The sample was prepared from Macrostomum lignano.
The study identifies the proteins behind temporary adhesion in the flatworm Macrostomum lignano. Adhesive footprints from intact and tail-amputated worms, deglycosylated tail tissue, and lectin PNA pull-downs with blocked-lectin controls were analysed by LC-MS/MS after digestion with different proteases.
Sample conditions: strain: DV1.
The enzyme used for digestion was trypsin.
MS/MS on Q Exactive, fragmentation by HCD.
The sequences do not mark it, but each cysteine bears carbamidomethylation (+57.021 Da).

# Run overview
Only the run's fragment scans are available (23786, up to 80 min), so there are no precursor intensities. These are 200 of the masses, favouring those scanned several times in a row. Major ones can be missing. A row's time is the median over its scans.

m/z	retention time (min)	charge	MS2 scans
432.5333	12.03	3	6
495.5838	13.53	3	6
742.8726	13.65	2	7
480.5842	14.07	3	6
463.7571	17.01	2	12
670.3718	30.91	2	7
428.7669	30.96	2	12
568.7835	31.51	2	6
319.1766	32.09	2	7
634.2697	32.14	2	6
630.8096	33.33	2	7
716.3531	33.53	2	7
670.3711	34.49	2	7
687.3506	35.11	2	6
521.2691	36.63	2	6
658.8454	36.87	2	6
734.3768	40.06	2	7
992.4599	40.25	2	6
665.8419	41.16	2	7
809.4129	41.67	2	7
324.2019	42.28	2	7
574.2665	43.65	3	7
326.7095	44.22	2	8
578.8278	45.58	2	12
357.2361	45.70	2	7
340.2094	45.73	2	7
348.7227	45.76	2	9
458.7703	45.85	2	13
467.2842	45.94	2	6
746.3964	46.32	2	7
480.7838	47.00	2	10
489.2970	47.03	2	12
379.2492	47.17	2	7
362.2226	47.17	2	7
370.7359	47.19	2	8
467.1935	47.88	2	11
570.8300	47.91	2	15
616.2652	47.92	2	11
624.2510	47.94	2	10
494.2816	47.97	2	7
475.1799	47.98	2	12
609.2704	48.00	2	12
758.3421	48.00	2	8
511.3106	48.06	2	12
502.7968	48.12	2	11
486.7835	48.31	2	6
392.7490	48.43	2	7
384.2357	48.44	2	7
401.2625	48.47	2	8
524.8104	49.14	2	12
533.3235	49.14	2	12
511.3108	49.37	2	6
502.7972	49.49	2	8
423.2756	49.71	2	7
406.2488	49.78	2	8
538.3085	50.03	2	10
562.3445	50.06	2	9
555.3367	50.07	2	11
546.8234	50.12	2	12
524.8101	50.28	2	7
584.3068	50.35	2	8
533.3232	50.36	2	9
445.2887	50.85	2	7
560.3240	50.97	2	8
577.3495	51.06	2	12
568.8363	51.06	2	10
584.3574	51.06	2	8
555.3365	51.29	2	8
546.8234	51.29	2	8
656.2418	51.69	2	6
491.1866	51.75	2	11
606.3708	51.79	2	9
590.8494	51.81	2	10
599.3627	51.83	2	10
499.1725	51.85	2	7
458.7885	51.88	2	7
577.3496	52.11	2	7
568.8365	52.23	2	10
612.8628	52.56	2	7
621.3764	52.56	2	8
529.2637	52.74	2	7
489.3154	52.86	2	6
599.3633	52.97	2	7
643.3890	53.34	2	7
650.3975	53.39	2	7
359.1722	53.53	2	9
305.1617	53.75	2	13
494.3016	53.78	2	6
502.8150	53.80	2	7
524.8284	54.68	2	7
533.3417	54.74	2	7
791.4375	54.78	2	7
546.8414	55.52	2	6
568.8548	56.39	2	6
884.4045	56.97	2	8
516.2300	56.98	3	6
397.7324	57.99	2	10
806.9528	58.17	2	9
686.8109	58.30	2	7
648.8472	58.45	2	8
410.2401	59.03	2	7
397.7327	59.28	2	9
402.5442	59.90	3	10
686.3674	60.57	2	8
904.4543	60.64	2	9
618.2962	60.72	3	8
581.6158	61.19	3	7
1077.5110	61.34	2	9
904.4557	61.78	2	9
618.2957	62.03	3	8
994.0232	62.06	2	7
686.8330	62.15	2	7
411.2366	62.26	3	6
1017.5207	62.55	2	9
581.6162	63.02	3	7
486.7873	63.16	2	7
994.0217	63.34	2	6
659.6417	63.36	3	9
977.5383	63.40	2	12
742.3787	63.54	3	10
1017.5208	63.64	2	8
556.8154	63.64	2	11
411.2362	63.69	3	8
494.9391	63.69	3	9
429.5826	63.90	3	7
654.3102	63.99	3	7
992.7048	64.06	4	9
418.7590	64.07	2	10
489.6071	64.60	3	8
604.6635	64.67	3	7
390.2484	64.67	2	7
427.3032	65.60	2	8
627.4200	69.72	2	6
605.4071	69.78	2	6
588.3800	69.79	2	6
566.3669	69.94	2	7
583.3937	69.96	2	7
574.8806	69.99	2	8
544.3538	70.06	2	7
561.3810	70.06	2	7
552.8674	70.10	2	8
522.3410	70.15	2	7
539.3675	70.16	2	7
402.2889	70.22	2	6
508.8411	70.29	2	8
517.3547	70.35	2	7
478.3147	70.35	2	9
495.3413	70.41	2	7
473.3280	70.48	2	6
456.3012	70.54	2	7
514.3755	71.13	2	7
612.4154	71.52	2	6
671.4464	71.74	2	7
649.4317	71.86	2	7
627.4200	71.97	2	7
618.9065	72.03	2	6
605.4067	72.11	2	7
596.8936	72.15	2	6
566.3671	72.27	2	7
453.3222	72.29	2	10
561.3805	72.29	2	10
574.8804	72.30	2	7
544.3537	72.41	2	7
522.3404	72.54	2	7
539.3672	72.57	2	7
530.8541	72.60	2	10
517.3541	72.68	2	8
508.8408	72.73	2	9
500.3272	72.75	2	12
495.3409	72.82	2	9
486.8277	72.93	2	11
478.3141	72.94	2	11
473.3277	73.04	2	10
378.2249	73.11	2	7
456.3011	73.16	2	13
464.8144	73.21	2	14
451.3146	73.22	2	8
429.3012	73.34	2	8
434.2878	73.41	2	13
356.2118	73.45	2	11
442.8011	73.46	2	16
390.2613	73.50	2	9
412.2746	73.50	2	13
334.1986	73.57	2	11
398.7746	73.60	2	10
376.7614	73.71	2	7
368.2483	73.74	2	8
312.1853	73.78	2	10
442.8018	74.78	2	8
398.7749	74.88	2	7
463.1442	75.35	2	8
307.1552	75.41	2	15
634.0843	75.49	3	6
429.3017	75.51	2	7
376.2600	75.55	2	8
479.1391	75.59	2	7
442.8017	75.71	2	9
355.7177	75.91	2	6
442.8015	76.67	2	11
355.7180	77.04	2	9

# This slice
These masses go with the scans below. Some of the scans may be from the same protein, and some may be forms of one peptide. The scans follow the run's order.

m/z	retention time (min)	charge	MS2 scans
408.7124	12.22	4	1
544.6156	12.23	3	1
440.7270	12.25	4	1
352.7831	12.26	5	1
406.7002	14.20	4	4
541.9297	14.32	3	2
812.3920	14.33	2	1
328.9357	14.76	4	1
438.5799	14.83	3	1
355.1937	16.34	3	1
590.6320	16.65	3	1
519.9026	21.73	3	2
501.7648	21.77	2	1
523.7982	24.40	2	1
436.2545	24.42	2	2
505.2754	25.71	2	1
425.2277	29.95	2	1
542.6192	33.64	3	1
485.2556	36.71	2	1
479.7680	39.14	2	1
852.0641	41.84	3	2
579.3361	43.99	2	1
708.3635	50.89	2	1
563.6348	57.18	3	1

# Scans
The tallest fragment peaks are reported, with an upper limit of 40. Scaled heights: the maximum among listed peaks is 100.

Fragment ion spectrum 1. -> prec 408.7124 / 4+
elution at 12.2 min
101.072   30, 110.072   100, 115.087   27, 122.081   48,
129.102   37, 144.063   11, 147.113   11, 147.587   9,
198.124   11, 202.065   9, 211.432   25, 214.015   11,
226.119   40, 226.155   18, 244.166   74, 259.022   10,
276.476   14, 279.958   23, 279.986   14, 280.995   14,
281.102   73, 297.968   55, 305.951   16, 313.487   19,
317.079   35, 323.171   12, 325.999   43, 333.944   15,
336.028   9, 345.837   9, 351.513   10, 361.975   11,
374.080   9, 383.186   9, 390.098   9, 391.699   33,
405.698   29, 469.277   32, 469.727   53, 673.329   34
Explained peaks:
ion	m/z
y1 +K	147.113
y2 +P	244.166
y4 +PQ	469.277
b2(2+) +RH	147.587
b5 +QNH	673.329
b6(2+) +H	405.698
b7(2+) +Q	469.727
b7(3+)	313.487
b8(3+) +P	345.837
y1-18	129.102
y2-18	226.155
PQP internal	323.171
Q immonium	101.072
H immonium	110.072
Peptide call: RHQNHHQPQPQPK (very strong)

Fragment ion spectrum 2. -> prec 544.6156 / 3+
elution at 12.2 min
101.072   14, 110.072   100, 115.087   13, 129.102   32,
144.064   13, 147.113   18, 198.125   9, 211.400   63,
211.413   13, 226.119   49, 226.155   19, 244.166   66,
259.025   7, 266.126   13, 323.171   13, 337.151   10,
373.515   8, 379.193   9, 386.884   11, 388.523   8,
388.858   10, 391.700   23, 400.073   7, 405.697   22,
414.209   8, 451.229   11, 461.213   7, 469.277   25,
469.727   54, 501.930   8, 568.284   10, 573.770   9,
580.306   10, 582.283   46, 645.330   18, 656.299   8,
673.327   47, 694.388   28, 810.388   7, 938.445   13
The same neutral mass as scan 1, in a different charge state and at about the same time. Shared peaks include scan 1's b5, b6(2+), b7(2+), y1, y2 and y4.
Explained peaks:
ion	m/z
y1 +K	147.113
y2 +P	244.166
y4 +PQ	469.277
y6 +PQ	694.388
b5	673.327
b6 +H	810.388
b6(2+)	405.697
b7 +Q	938.445
b7(2+)	469.727
b9(2+) +PQ	582.283
y1-18	129.102
y2-18	226.155
y5-17	580.306
b5-17	656.299
b7-17(2+)	461.213
b9-17(2+)	573.770
a5	645.330
QP-28 internal	198.125
QP internal	226.119
HQ internal	266.126
PQP internal	323.171
QPQP internal	451.229
Q immonium	101.072
H immonium	110.072
Peptide call: RHQNHHQPQPQPK (very strong)

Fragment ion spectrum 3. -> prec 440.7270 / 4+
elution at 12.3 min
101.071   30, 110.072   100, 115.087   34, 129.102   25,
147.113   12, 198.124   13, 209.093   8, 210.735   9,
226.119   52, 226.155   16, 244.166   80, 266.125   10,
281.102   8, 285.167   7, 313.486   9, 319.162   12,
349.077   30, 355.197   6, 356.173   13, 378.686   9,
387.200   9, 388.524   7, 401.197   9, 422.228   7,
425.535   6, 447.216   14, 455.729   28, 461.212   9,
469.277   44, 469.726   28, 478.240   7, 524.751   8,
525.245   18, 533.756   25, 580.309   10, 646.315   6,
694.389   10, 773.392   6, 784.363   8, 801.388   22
Relative to scan 2, this peptide measures about 128.05 Da heavier. Shared peaks include that scan's y1, y2, y4 and y6. Shifted by that mass, divided by the ion's charge: scan 2's b5 to 801.388 (b6 here), b6(2+) to 469.726 (b7(2+) here), b7(2+) to 533.756 (b8(2+) here), b9(2+) to 646.315 (b10(2+) here).
Explained peaks:
ion	m/z
y1 +K	147.113
y2 +P	244.166
y4 +PQ	469.277
y6 +PQ	694.389
b2 +QR	285.167
b3 +H	422.228
b6 +QNH	801.388
b6(2+)	401.197
b7(2+) +H	469.726
b7(3+)	313.486
b8(2+) +Q	533.756
b8(3+)	356.173
b9(3+) +P	388.524
b10(2+) +Q	646.315
y1-18	129.102
y2-18	226.155
y3-17	355.197
y5-17	580.309
b6-17	784.363
b7-17(2+)	461.212
b8-18(2+)	524.751
b8-17(2+)	525.245
a1	101.071
a6	773.392
QP-28 internal	198.124
QP internal	226.119
HQ internal	266.125
H immonium	110.072
Peptide call: QRHQNHHQPQPQPK (very strong)

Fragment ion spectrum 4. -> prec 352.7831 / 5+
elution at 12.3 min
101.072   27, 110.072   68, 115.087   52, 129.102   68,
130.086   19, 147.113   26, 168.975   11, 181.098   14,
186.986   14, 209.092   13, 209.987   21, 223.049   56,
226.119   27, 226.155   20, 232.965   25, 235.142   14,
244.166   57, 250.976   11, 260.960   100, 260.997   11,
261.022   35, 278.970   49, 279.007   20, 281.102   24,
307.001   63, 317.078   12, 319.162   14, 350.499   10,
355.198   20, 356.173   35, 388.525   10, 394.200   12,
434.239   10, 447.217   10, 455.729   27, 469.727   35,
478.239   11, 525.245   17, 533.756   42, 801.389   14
Same neutral mass as scan 3, at another charge and at about the same time. Recurring here: that scan's b6, b7(2+), b8(2+), b8(3+), b9(3+), y1 and y2.
Explained peaks:
ion	m/z
y1 +K	147.113
y2 +P	244.166
y4(2+) +PQ	235.142
b6	801.389
b7(2+) +H	469.727
b8(2+) +Q	533.756
b8(3+)	356.173
b9(3+) +P	388.525
y1-18	129.102
y1-17	130.086
y2-18	226.155
y3-17	355.198
b8-17(2+)	525.245
a1	101.072
H immonium	110.072
Peptide call: QRHQNHHQPQPQPK (very strong)

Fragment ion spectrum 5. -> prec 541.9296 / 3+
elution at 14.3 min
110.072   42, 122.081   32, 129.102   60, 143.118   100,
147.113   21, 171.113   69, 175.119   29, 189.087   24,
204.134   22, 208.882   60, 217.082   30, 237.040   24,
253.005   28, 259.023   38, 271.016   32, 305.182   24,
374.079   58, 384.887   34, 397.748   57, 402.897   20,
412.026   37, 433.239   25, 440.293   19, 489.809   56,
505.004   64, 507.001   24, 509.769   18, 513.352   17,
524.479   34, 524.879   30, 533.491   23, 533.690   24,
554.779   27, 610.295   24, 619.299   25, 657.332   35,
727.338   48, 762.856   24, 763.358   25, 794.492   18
Explained peaks:
ion	m/z
y1 +K	147.113
y2 +G	204.134
y3 +T	305.182
y5 +GA	433.239
y7 +SH	657.332
y12(2+)	554.779
y13(2+) +E	619.299
y15(2+) +SE	727.338
y16(2+) +A	762.856
b2 +VA	171.113
y1-18	129.102
y13-18(2+)	610.295
a2	143.118
H immonium	110.072
y16(2+) isotope	763.358
Peptide call: VASEEGASHVSHGATGK (very strong)

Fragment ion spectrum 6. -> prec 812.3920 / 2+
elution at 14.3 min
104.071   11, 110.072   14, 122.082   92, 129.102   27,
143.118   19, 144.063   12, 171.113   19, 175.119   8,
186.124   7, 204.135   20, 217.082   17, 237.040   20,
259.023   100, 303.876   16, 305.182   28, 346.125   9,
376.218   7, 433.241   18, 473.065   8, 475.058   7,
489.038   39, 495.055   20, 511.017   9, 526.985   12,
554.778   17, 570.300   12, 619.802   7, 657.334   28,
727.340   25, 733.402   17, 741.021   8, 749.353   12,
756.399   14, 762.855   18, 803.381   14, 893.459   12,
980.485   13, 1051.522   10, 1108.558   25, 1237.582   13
The same neutral mass as scan 5, at another charge and at about the same time. Shared peaks include that scan's b2, y2, y3, y5, y7, y12(2+), y15(2+) and y16(2+).
Explained peaks:
ion	m/z
y2 +GK	204.135
y3 +T	305.182
y4 +A	376.218
y5 +G	433.241
y6 +H	570.300
y7 +S	657.334
y8 +V	756.399
y9 +H	893.459
y10 +S	980.485
y11 +A	1051.522
y12 +G	1108.558
y12(2+)	554.778
y13 +E	1237.582
y15(2+) +SE	727.340
y16(2+) +A	762.855
b2 +VA	171.113
y1-18	129.102
y2-18	186.124
a2	143.118
p-18(2+)	803.381
SE internal	217.082
SEE internal	346.125
H immonium	110.072
Peptide call: VASEEGASHVSHGATGK (very strong)

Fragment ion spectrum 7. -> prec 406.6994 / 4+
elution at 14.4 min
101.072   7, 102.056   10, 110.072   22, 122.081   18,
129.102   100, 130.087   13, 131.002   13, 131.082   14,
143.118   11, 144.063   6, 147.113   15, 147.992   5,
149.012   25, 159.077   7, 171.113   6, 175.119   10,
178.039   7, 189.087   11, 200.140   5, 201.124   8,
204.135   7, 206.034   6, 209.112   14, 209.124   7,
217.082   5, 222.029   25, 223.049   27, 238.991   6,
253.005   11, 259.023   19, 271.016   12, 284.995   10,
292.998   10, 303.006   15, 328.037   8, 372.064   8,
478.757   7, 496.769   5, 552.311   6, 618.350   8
Same neutral mass as scan 5, in a different charge state and at about the same time. Recurring here: that scan's b2, y1 and y2.
Explained peaks:
ion	m/z
y1 +K	147.113
y2 +G	204.135
b2 +VA	171.113
y1-18	129.102
y1-17	130.087
a2	143.118
E immonium	102.056
H immonium	110.072
Peptide call: VASEEGASHVSHGATGK (weak)

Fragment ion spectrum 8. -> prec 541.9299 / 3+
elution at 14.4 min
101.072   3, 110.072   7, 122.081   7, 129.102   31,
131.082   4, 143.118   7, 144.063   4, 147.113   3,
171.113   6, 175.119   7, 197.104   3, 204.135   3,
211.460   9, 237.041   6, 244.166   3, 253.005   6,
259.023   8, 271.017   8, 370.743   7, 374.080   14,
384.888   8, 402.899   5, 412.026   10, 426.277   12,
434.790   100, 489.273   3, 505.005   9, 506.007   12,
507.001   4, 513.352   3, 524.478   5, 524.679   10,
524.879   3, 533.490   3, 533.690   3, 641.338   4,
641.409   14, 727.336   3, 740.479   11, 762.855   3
The same precursor as scan 5 and at about the same time. Shared peaks include scan 5's b2, y1, y2, y15(2+) and y16(2+).
Explained peaks:
ion	m/z
y1 +K	147.113
y2 +G	204.135
y15(2+)	727.336
y16(2+) +A	762.855
b2 +VA	171.113
y1-18	129.102
a2	143.118
H immonium	110.072
Peptide call: VASEEGASHVSHGATGK (strong)

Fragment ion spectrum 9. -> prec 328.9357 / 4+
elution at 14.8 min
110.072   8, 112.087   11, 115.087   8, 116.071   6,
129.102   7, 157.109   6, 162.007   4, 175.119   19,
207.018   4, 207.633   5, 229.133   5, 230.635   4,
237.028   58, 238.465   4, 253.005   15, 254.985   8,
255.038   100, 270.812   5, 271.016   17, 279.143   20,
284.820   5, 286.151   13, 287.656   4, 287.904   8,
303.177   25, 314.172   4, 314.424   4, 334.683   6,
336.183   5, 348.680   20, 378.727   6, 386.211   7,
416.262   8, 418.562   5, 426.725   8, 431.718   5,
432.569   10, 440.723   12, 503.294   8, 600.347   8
Explained peaks:
ion	m/z
y1 +R	175.119
y2 +Q	303.177
y3 +I	416.262
y4 +S	503.294
y5 +P	600.347
y6(2+) +R	378.727
y9(3+) +RED	386.211
b2(2+) +RR	157.109
b4(2+) +ED	279.143
b5(3+) +R	238.465
b6(3+) +P	270.812
y2-17	286.151
b5-17(2+)	348.680
b7-17(2+)	440.723
R-17 immonium	112.087
Peptide call: RREDRPSIQR (very strong)

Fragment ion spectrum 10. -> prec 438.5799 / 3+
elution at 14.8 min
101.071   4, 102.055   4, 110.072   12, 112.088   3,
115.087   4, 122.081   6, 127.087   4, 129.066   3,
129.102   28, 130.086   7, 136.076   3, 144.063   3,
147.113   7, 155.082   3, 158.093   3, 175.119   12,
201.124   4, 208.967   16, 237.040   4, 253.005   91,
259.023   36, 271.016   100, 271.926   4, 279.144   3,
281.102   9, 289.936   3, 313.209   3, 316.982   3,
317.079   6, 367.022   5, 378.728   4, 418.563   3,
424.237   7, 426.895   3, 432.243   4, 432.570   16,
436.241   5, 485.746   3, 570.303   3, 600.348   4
Explained peaks:
ion	m/z
y1 +R	175.119
y5	600.348
y6(2+) +R	378.728
y7(2+) +D	436.241
b2 +RR	313.209
b4(2+) +ED	279.144
y1-17	158.093
y9-17(2+)	570.303
p-18(3+)	432.243
p-17(3+)	432.570
Q immonium	101.071
E immonium	102.055
R-17 immonium	112.088
Peptide call: RREDRPSIQR picked at isotope +1 (strong)

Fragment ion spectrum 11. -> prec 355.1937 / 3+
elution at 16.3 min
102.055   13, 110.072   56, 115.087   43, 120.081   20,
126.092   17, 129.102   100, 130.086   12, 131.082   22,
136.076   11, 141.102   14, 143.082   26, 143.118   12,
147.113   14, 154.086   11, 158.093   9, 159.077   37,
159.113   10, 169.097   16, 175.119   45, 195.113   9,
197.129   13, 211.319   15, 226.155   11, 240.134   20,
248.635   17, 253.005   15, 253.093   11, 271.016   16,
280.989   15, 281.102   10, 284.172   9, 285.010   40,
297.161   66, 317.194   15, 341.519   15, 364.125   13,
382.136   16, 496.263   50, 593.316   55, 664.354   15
Explained peaks:
ion	m/z
y1 +R	175.119
y4 +PHS	496.263
y4(2+)	248.635
y5 +P	593.316
y5(2+)	297.161
y6 +A	664.354
b2 +AA	143.082
y1-17	158.093
a2	115.087
SA-28 internal	131.082
AP-28 internal	141.102
SA internal	159.077
AP internal	169.097
PP internal	195.113
AAP internal	240.134
H immonium	110.072
Peptide call: AAVSAAPPHSR (very strong)

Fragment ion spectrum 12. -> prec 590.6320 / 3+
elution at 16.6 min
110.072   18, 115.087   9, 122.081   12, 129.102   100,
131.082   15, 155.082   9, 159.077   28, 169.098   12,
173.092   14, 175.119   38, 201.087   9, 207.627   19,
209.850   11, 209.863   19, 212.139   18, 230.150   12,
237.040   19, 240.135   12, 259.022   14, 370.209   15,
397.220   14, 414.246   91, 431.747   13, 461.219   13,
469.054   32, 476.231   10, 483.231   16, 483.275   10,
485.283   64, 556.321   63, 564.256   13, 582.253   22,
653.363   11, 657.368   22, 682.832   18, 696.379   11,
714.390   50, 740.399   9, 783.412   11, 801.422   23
Explained peaks:
ion	m/z
y1 +R	175.119
y4 +PAA	414.246
y4(2+)	207.627
y5 +A	485.283
y6 +A	556.321
y7 +T	657.368
y8 +G	714.390
y9 +S	801.422
b2 +TG	159.077
b7	653.363
b8 +S	740.399
y4-17	397.220
y8-18	696.379
y9-18	783.412
y15-18(2+)	682.832
b4-18	370.209
b10-18(2+)	476.231
a2	131.082
TA-18 internal	155.082
PA internal	169.098
TA internal	173.092
TK-18 internal	212.139
TK internal	230.150
AAP internal	240.135
PPASND internal	582.253
Peptide call: TGTKPPASNDSGTAAPAAR (very strong)

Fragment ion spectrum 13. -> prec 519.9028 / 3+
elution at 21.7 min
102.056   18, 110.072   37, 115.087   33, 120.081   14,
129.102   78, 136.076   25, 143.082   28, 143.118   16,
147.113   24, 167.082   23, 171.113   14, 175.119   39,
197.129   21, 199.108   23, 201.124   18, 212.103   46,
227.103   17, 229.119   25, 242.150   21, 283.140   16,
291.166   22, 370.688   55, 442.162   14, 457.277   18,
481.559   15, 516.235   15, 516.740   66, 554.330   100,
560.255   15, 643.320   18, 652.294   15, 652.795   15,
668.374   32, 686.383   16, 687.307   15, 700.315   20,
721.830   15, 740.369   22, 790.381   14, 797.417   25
Explained peaks: no assignments
Peptide call: unknown

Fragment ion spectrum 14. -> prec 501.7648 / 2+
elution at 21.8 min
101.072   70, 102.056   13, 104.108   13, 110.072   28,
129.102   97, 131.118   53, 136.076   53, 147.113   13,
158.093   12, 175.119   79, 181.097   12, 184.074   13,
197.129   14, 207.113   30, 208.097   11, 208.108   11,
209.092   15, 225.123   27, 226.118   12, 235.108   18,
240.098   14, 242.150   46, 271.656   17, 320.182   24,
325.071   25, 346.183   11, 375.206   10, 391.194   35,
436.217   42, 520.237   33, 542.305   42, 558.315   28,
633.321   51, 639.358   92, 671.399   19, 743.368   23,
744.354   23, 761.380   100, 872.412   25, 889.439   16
Explained peaks:
ion	m/z
y1 +R	175.119
y3 +SE	391.194
y4 +E	520.237
y5 +L	633.321
y6 +Q	761.380
y7 +Q	889.439
b2 +IQ	242.150
y1-17	158.093
y6-18	743.368
y6-17	744.354
y7-17	872.412
y7-18(2+)	436.217
b2-17	225.123
Q immonium	101.072
E immonium	102.056
Peptide call: IQQLESER (very strong)

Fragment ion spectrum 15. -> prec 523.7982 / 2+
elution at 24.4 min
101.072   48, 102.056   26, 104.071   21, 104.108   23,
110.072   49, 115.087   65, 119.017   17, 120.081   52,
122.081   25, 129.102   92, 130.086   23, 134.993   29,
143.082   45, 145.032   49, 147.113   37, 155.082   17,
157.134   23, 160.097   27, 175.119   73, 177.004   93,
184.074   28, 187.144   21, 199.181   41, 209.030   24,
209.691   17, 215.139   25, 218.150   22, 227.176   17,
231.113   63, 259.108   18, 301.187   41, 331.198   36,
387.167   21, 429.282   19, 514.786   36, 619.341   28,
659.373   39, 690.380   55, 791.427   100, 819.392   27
Explained peaks:
ion	m/z
y1 +K	147.113
y2 +A	218.150
y6	619.341
y7 +A	690.380
y8 +T	791.427
b2 +AA	143.082
y1-18	129.102
y1-17	130.086
a2	115.087
p-18(2+)	514.786
Peptide call: AAITANSSLAK (very strong)

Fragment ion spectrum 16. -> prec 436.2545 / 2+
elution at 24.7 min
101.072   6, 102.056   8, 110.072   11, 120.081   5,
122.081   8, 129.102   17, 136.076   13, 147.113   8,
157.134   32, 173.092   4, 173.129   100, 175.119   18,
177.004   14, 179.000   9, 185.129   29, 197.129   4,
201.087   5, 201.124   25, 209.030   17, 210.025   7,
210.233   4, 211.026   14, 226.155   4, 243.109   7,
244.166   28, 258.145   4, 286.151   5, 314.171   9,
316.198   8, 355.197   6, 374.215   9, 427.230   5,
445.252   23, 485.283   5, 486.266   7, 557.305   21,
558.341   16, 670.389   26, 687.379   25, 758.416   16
Explained peaks:
ion	m/z
y1 +R	175.119
y3 +AQ	374.215
y4 +A	445.252
y5 +L	558.341
y6 +E	687.379
y7 +A	758.416
b2 +LA	185.129
b3 +E	314.171
y2-17	286.151
a2	157.134
Q immonium	101.072
E immonium	102.056
Peptide call: LAELAAQR (very strong)

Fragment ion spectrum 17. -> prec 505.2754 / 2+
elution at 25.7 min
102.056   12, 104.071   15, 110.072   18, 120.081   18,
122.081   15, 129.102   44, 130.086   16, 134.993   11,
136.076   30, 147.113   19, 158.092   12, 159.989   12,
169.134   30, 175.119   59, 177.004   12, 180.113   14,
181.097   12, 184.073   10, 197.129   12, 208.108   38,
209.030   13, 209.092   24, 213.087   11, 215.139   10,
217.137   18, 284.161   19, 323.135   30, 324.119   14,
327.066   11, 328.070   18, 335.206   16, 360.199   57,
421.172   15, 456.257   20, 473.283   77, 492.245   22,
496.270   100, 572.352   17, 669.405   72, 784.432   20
Explained peaks:
ion	m/z
y1 +R	175.119
y3 +GQ	360.199
y4 +L	473.283
y5 +V	572.352
y6 +P	669.405
y6(2+)	335.206
y7 +D	784.432
y1-17	158.092
y4-17	456.257
b2-18	208.108
b2-17	209.092
b3-18	323.135
b3-17	324.119
b4-17	421.172
p-18(2+)	496.270
PV-28 internal	169.134
PV internal	197.129
PD internal	213.087
Peptide call: QPDPVLGQR (very strong)

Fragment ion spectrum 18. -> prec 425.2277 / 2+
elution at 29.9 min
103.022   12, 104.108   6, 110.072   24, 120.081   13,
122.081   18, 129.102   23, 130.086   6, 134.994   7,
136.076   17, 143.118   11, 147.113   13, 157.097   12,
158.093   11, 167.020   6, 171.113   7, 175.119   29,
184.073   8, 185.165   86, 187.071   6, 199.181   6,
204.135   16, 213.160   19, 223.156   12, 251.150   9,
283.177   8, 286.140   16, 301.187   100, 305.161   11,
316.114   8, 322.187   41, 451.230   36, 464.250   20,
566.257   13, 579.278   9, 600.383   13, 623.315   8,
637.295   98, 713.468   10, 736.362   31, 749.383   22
Explained peaks:
ion	m/z
y1 +R	175.119
y2 +F	322.187
y3 +E	451.230
y4 +D	566.257
y5 +A	637.295
y6 +V	736.362
b2 +IV	213.160
y1-17	158.093
y2-17	305.161
a2	185.165
VA-28 internal	143.118
VA internal	171.113
AD internal	187.071
VAD internal	286.140
ADE internal	316.114
F immonium	120.081
Peptide call: IVADEFR (strong)

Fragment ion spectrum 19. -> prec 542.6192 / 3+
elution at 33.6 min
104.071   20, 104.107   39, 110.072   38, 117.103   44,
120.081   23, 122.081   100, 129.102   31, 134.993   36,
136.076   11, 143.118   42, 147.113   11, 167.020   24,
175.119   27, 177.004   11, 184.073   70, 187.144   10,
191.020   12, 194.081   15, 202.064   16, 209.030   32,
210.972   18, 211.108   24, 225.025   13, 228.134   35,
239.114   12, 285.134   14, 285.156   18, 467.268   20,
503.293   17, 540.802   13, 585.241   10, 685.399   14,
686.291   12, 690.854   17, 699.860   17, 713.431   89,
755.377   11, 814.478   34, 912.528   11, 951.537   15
Explained peaks:
ion	m/z
y1 +R	175.119
y4 +TVQ	503.293
y6 +PL	713.431
y7 +T	814.478
y8 +H	951.537
y13(2+)	699.860
b2 +VQ	228.134
b3 +G	285.156
y8-18(2+)	467.268
y9-18(2+)	540.802
y13-18(2+)	690.854
y14-17(2+)	755.377
b2-17	211.108
H immonium	110.072
F immonium	120.081
Peptide call: VQGGADFHTPLTVQR (very strong)

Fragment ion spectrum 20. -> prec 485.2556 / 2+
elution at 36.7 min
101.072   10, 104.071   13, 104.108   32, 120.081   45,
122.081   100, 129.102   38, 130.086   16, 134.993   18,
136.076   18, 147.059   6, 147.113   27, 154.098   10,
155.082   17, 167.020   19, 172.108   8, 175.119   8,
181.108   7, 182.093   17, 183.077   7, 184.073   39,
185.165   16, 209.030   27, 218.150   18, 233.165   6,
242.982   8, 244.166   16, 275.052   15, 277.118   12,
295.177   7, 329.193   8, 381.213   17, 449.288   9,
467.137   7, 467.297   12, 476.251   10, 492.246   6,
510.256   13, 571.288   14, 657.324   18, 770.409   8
Explained peaks:
ion	m/z
y1 +K	147.113
y2 +A	218.150
y3 +Y	381.213
y4 +E	510.256
y5 +F	657.324
y6 +L	770.409
y1-18	129.102
y1-17	130.086
y4-18	492.246
b2-18	182.093
b2-17	183.077
b3-18	295.177
b5-18	571.288
a1	101.072
a2	172.108
p-18(2+)	476.251
F immonium	120.081
Y immonium	136.076
Peptide call: QALFEYAK (very strong)

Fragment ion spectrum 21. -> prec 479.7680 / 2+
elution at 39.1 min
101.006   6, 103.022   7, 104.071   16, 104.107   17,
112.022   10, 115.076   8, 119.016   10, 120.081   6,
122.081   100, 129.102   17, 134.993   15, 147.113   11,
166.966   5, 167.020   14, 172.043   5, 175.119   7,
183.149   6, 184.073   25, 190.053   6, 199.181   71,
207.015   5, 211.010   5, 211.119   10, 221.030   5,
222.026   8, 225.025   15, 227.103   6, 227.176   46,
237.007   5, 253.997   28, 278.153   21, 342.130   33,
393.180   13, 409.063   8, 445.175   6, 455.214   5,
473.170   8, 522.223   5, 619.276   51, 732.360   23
Explained peaks:
ion	m/z
y1 +K	147.113
y2 +M	278.153
y3 +D	393.180
y4 +E	522.223
y5 +P	619.276
y6 +L	732.360
b2 +IL	227.176
y1-18	129.102
a2	199.181
PED internal	342.130
LPED internal	455.214
PEDM internal	473.170
Peptide call: ILLPEDMK (very strong)

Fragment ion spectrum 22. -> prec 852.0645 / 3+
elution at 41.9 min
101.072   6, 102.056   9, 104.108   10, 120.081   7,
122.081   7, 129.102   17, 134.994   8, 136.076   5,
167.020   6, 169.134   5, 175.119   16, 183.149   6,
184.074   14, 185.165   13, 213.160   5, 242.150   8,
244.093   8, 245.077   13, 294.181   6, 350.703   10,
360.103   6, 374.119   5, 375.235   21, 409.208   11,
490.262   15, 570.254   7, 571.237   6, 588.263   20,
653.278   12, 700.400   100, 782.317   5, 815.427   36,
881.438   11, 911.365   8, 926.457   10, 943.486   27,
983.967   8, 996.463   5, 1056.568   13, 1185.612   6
Explained peaks:
ion	m/z
y1 +R	175.119
y3 +SI	375.235
y4 +D	490.262
y6 +PI	700.400
y6(2+)	350.703
y7 +D	815.427
y8 +Q	943.486
y9 +L	1056.568
y10 +E	1185.612
y17(2+)	983.967
b5	588.263
b8 +PPV	881.438
b9 +D	996.463
y8-17	926.457
b5-18	570.254
b5-17	571.237
LQ internal	242.150
NE internal	244.093
DE internal	245.077
PPV internal	294.181
DED internal	360.103
EDE internal	374.119
PPVD internal	409.208
PPVDED internal	653.278
Q immonium	101.072
E immonium	102.056
Peptide call: TKDNEPPVDEDEELQDPIDSIR (very strong)

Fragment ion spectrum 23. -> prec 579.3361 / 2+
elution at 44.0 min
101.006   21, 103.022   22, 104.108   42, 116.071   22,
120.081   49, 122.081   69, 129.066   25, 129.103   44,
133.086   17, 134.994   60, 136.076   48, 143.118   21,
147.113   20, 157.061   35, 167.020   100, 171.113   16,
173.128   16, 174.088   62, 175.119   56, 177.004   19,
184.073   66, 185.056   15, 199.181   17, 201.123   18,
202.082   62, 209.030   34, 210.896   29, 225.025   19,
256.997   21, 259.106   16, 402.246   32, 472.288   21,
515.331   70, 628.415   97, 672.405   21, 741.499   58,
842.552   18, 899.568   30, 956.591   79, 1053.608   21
Explained peaks:
ion	m/z
y1 +R	175.119
y3 +NI	402.246
y4 +L	515.331
y5 +L	628.415
y6 +L	741.499
y7 +T	842.552
y8 +G	899.568
y9 +G	956.591
b2 +NS	202.082
b3 +G	259.106
b2-18	184.073
b2-17	185.056
a2	174.088
Peptide call: NSGGTLLLNIR (very strong)

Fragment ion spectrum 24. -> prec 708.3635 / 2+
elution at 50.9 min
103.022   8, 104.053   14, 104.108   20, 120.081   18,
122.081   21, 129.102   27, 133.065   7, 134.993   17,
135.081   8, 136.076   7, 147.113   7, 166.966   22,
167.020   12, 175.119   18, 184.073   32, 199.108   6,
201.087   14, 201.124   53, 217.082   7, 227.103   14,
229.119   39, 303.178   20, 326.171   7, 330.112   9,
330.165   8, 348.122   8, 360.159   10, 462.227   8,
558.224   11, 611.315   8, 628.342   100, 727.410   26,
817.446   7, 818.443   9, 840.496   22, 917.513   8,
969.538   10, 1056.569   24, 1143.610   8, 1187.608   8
Explained peaks:
ion	m/z
y1 +R	175.119
y2 +Q	303.178
y5 +PVE	628.342
y6 +V	727.410
y7 +L	840.496
y8 +E	969.538
y9 +S	1056.569
y10 +M	1187.608
b2 +DI	229.119
b3 +M	360.159
y5-17	611.315
b5-18	558.224
a2	201.124
SE internal	217.082
PVE internal	326.171
MSE-18 internal	330.112
SEL internal	330.165
MSE internal	348.122
M immonium	104.053
Peptide call: DIMSELVPVEQR (very strong)

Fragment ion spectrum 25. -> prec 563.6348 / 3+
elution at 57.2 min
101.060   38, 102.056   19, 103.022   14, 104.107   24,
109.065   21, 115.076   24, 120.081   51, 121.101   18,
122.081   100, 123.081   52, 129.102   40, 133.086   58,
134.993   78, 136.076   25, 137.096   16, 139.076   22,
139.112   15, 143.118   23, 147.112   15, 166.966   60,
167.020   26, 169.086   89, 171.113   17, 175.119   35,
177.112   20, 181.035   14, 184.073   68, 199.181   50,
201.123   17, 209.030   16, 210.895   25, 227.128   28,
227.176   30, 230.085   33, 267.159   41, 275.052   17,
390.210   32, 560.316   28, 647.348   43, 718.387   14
Explained peaks: no assignments
Peptide call: not identified

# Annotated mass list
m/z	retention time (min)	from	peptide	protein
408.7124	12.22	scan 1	RHQNHHQPQPQPK	PDZ domain-containing protein (A0A1I8GEY9)
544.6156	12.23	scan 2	RHQNHHQPQPQPK	PDZ domain-containing protein (A0A1I8GEY9)
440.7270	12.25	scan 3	QRHQNHHQPQPQPK	PDZ domain-containing protein (A0A1I8GEY9)
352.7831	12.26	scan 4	QRHQNHHQPQPQPK	PDZ domain-containing protein (A0A1I8GEY9)
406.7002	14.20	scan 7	VASEEGASHVSHGATGK (uncertain)	Uncharacterized protein (A0A267H949), if the peptide is right
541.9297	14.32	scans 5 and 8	VASEEGASHVSHGATGK	Uncharacterized protein (A0A267H949)
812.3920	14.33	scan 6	VASEEGASHVSHGATGK	Uncharacterized protein (A0A267H949)
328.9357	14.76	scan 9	RREDRPSIQR	eIF3a PCI domain-containing protein (A0A267G873)
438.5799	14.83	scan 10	RREDRPSIQR picked at isotope +1	eIF3a PCI domain-containing protein (A0A267G873)
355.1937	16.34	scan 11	AAVSAAPPHSR	PDZ domain-containing protein (A0A1I8GEY9)
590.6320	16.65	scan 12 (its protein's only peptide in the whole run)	TGTKPPASNDSGTAAPAAR	Uncharacterized protein (A0A267E7F9) (rests on one peptide)
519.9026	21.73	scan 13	unknown	-
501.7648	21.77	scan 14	IQQLESER	eIF3a PCI domain-containing protein (A0A267G873)
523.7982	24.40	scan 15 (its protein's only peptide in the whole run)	AAITANSSLAK	Cytochrome b-c1 complex subunit Rieske, mitochondrial (A0A267DPE4) (rests on one peptide)
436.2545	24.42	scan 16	LAELAAQR	eIF3a PCI domain-containing protein (A0A267G873)
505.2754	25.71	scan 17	QPDPVLGQR	PDZ domain-containing protein (A0A1I8GEY9)
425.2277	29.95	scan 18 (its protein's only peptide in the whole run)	IVADEFR	BolA-like protein 3 (A0A267FW86) (rests on one peptide)
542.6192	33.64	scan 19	VQGGADFHTPLTVQR	PDZ domain-containing protein (A0A1I8GEY9)
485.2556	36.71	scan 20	QALFEYAK	Uncharacterized protein (A0A267H949)
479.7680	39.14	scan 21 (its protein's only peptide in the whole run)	ILLPEDMK	WSC domain-containing protein (A0A267G7C1) (rests on one peptide)
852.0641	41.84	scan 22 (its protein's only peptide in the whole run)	TKDNEPPVDEDEELQDPIDSIR	Cytochrome b-c1 complex subunit 6 (A0A267FHK4) (rests on one peptide)
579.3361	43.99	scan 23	NSGGTLLLNIR	PDZ domain-containing protein (A0A1I8GEY9)
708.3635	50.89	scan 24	DIMSELVPVEQR	Citrate synthase (A0A267GLV3)
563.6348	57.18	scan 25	unknown	-

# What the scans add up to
- Scans 1, 2, 3, 4, 11, 17, 19 and 23: 6 peptides of PDZ domain-containing protein (A0A1I8GEY9). These scans cover residues 21-35, 74-84, 100-110, 233-241 and 417-430 of its 516 residues.
- Scans 5, 6, 8 and 20: 2 peptides of Uncharacterized protein (BOX15_Mlig018132g1, A0A267H949). These scans cover residues 108-124 and 161-168 of its 415 residues. Scan 7 may belong here too.
- Scans 9, 10, 14 and 16: 3 peptides of eIF3a PCI domain-containing protein (BOX15_Mlig030854g1, A0A267G873). These scans cover residues 614-621, 818-825 and 1064-1073 of its 1167 residues.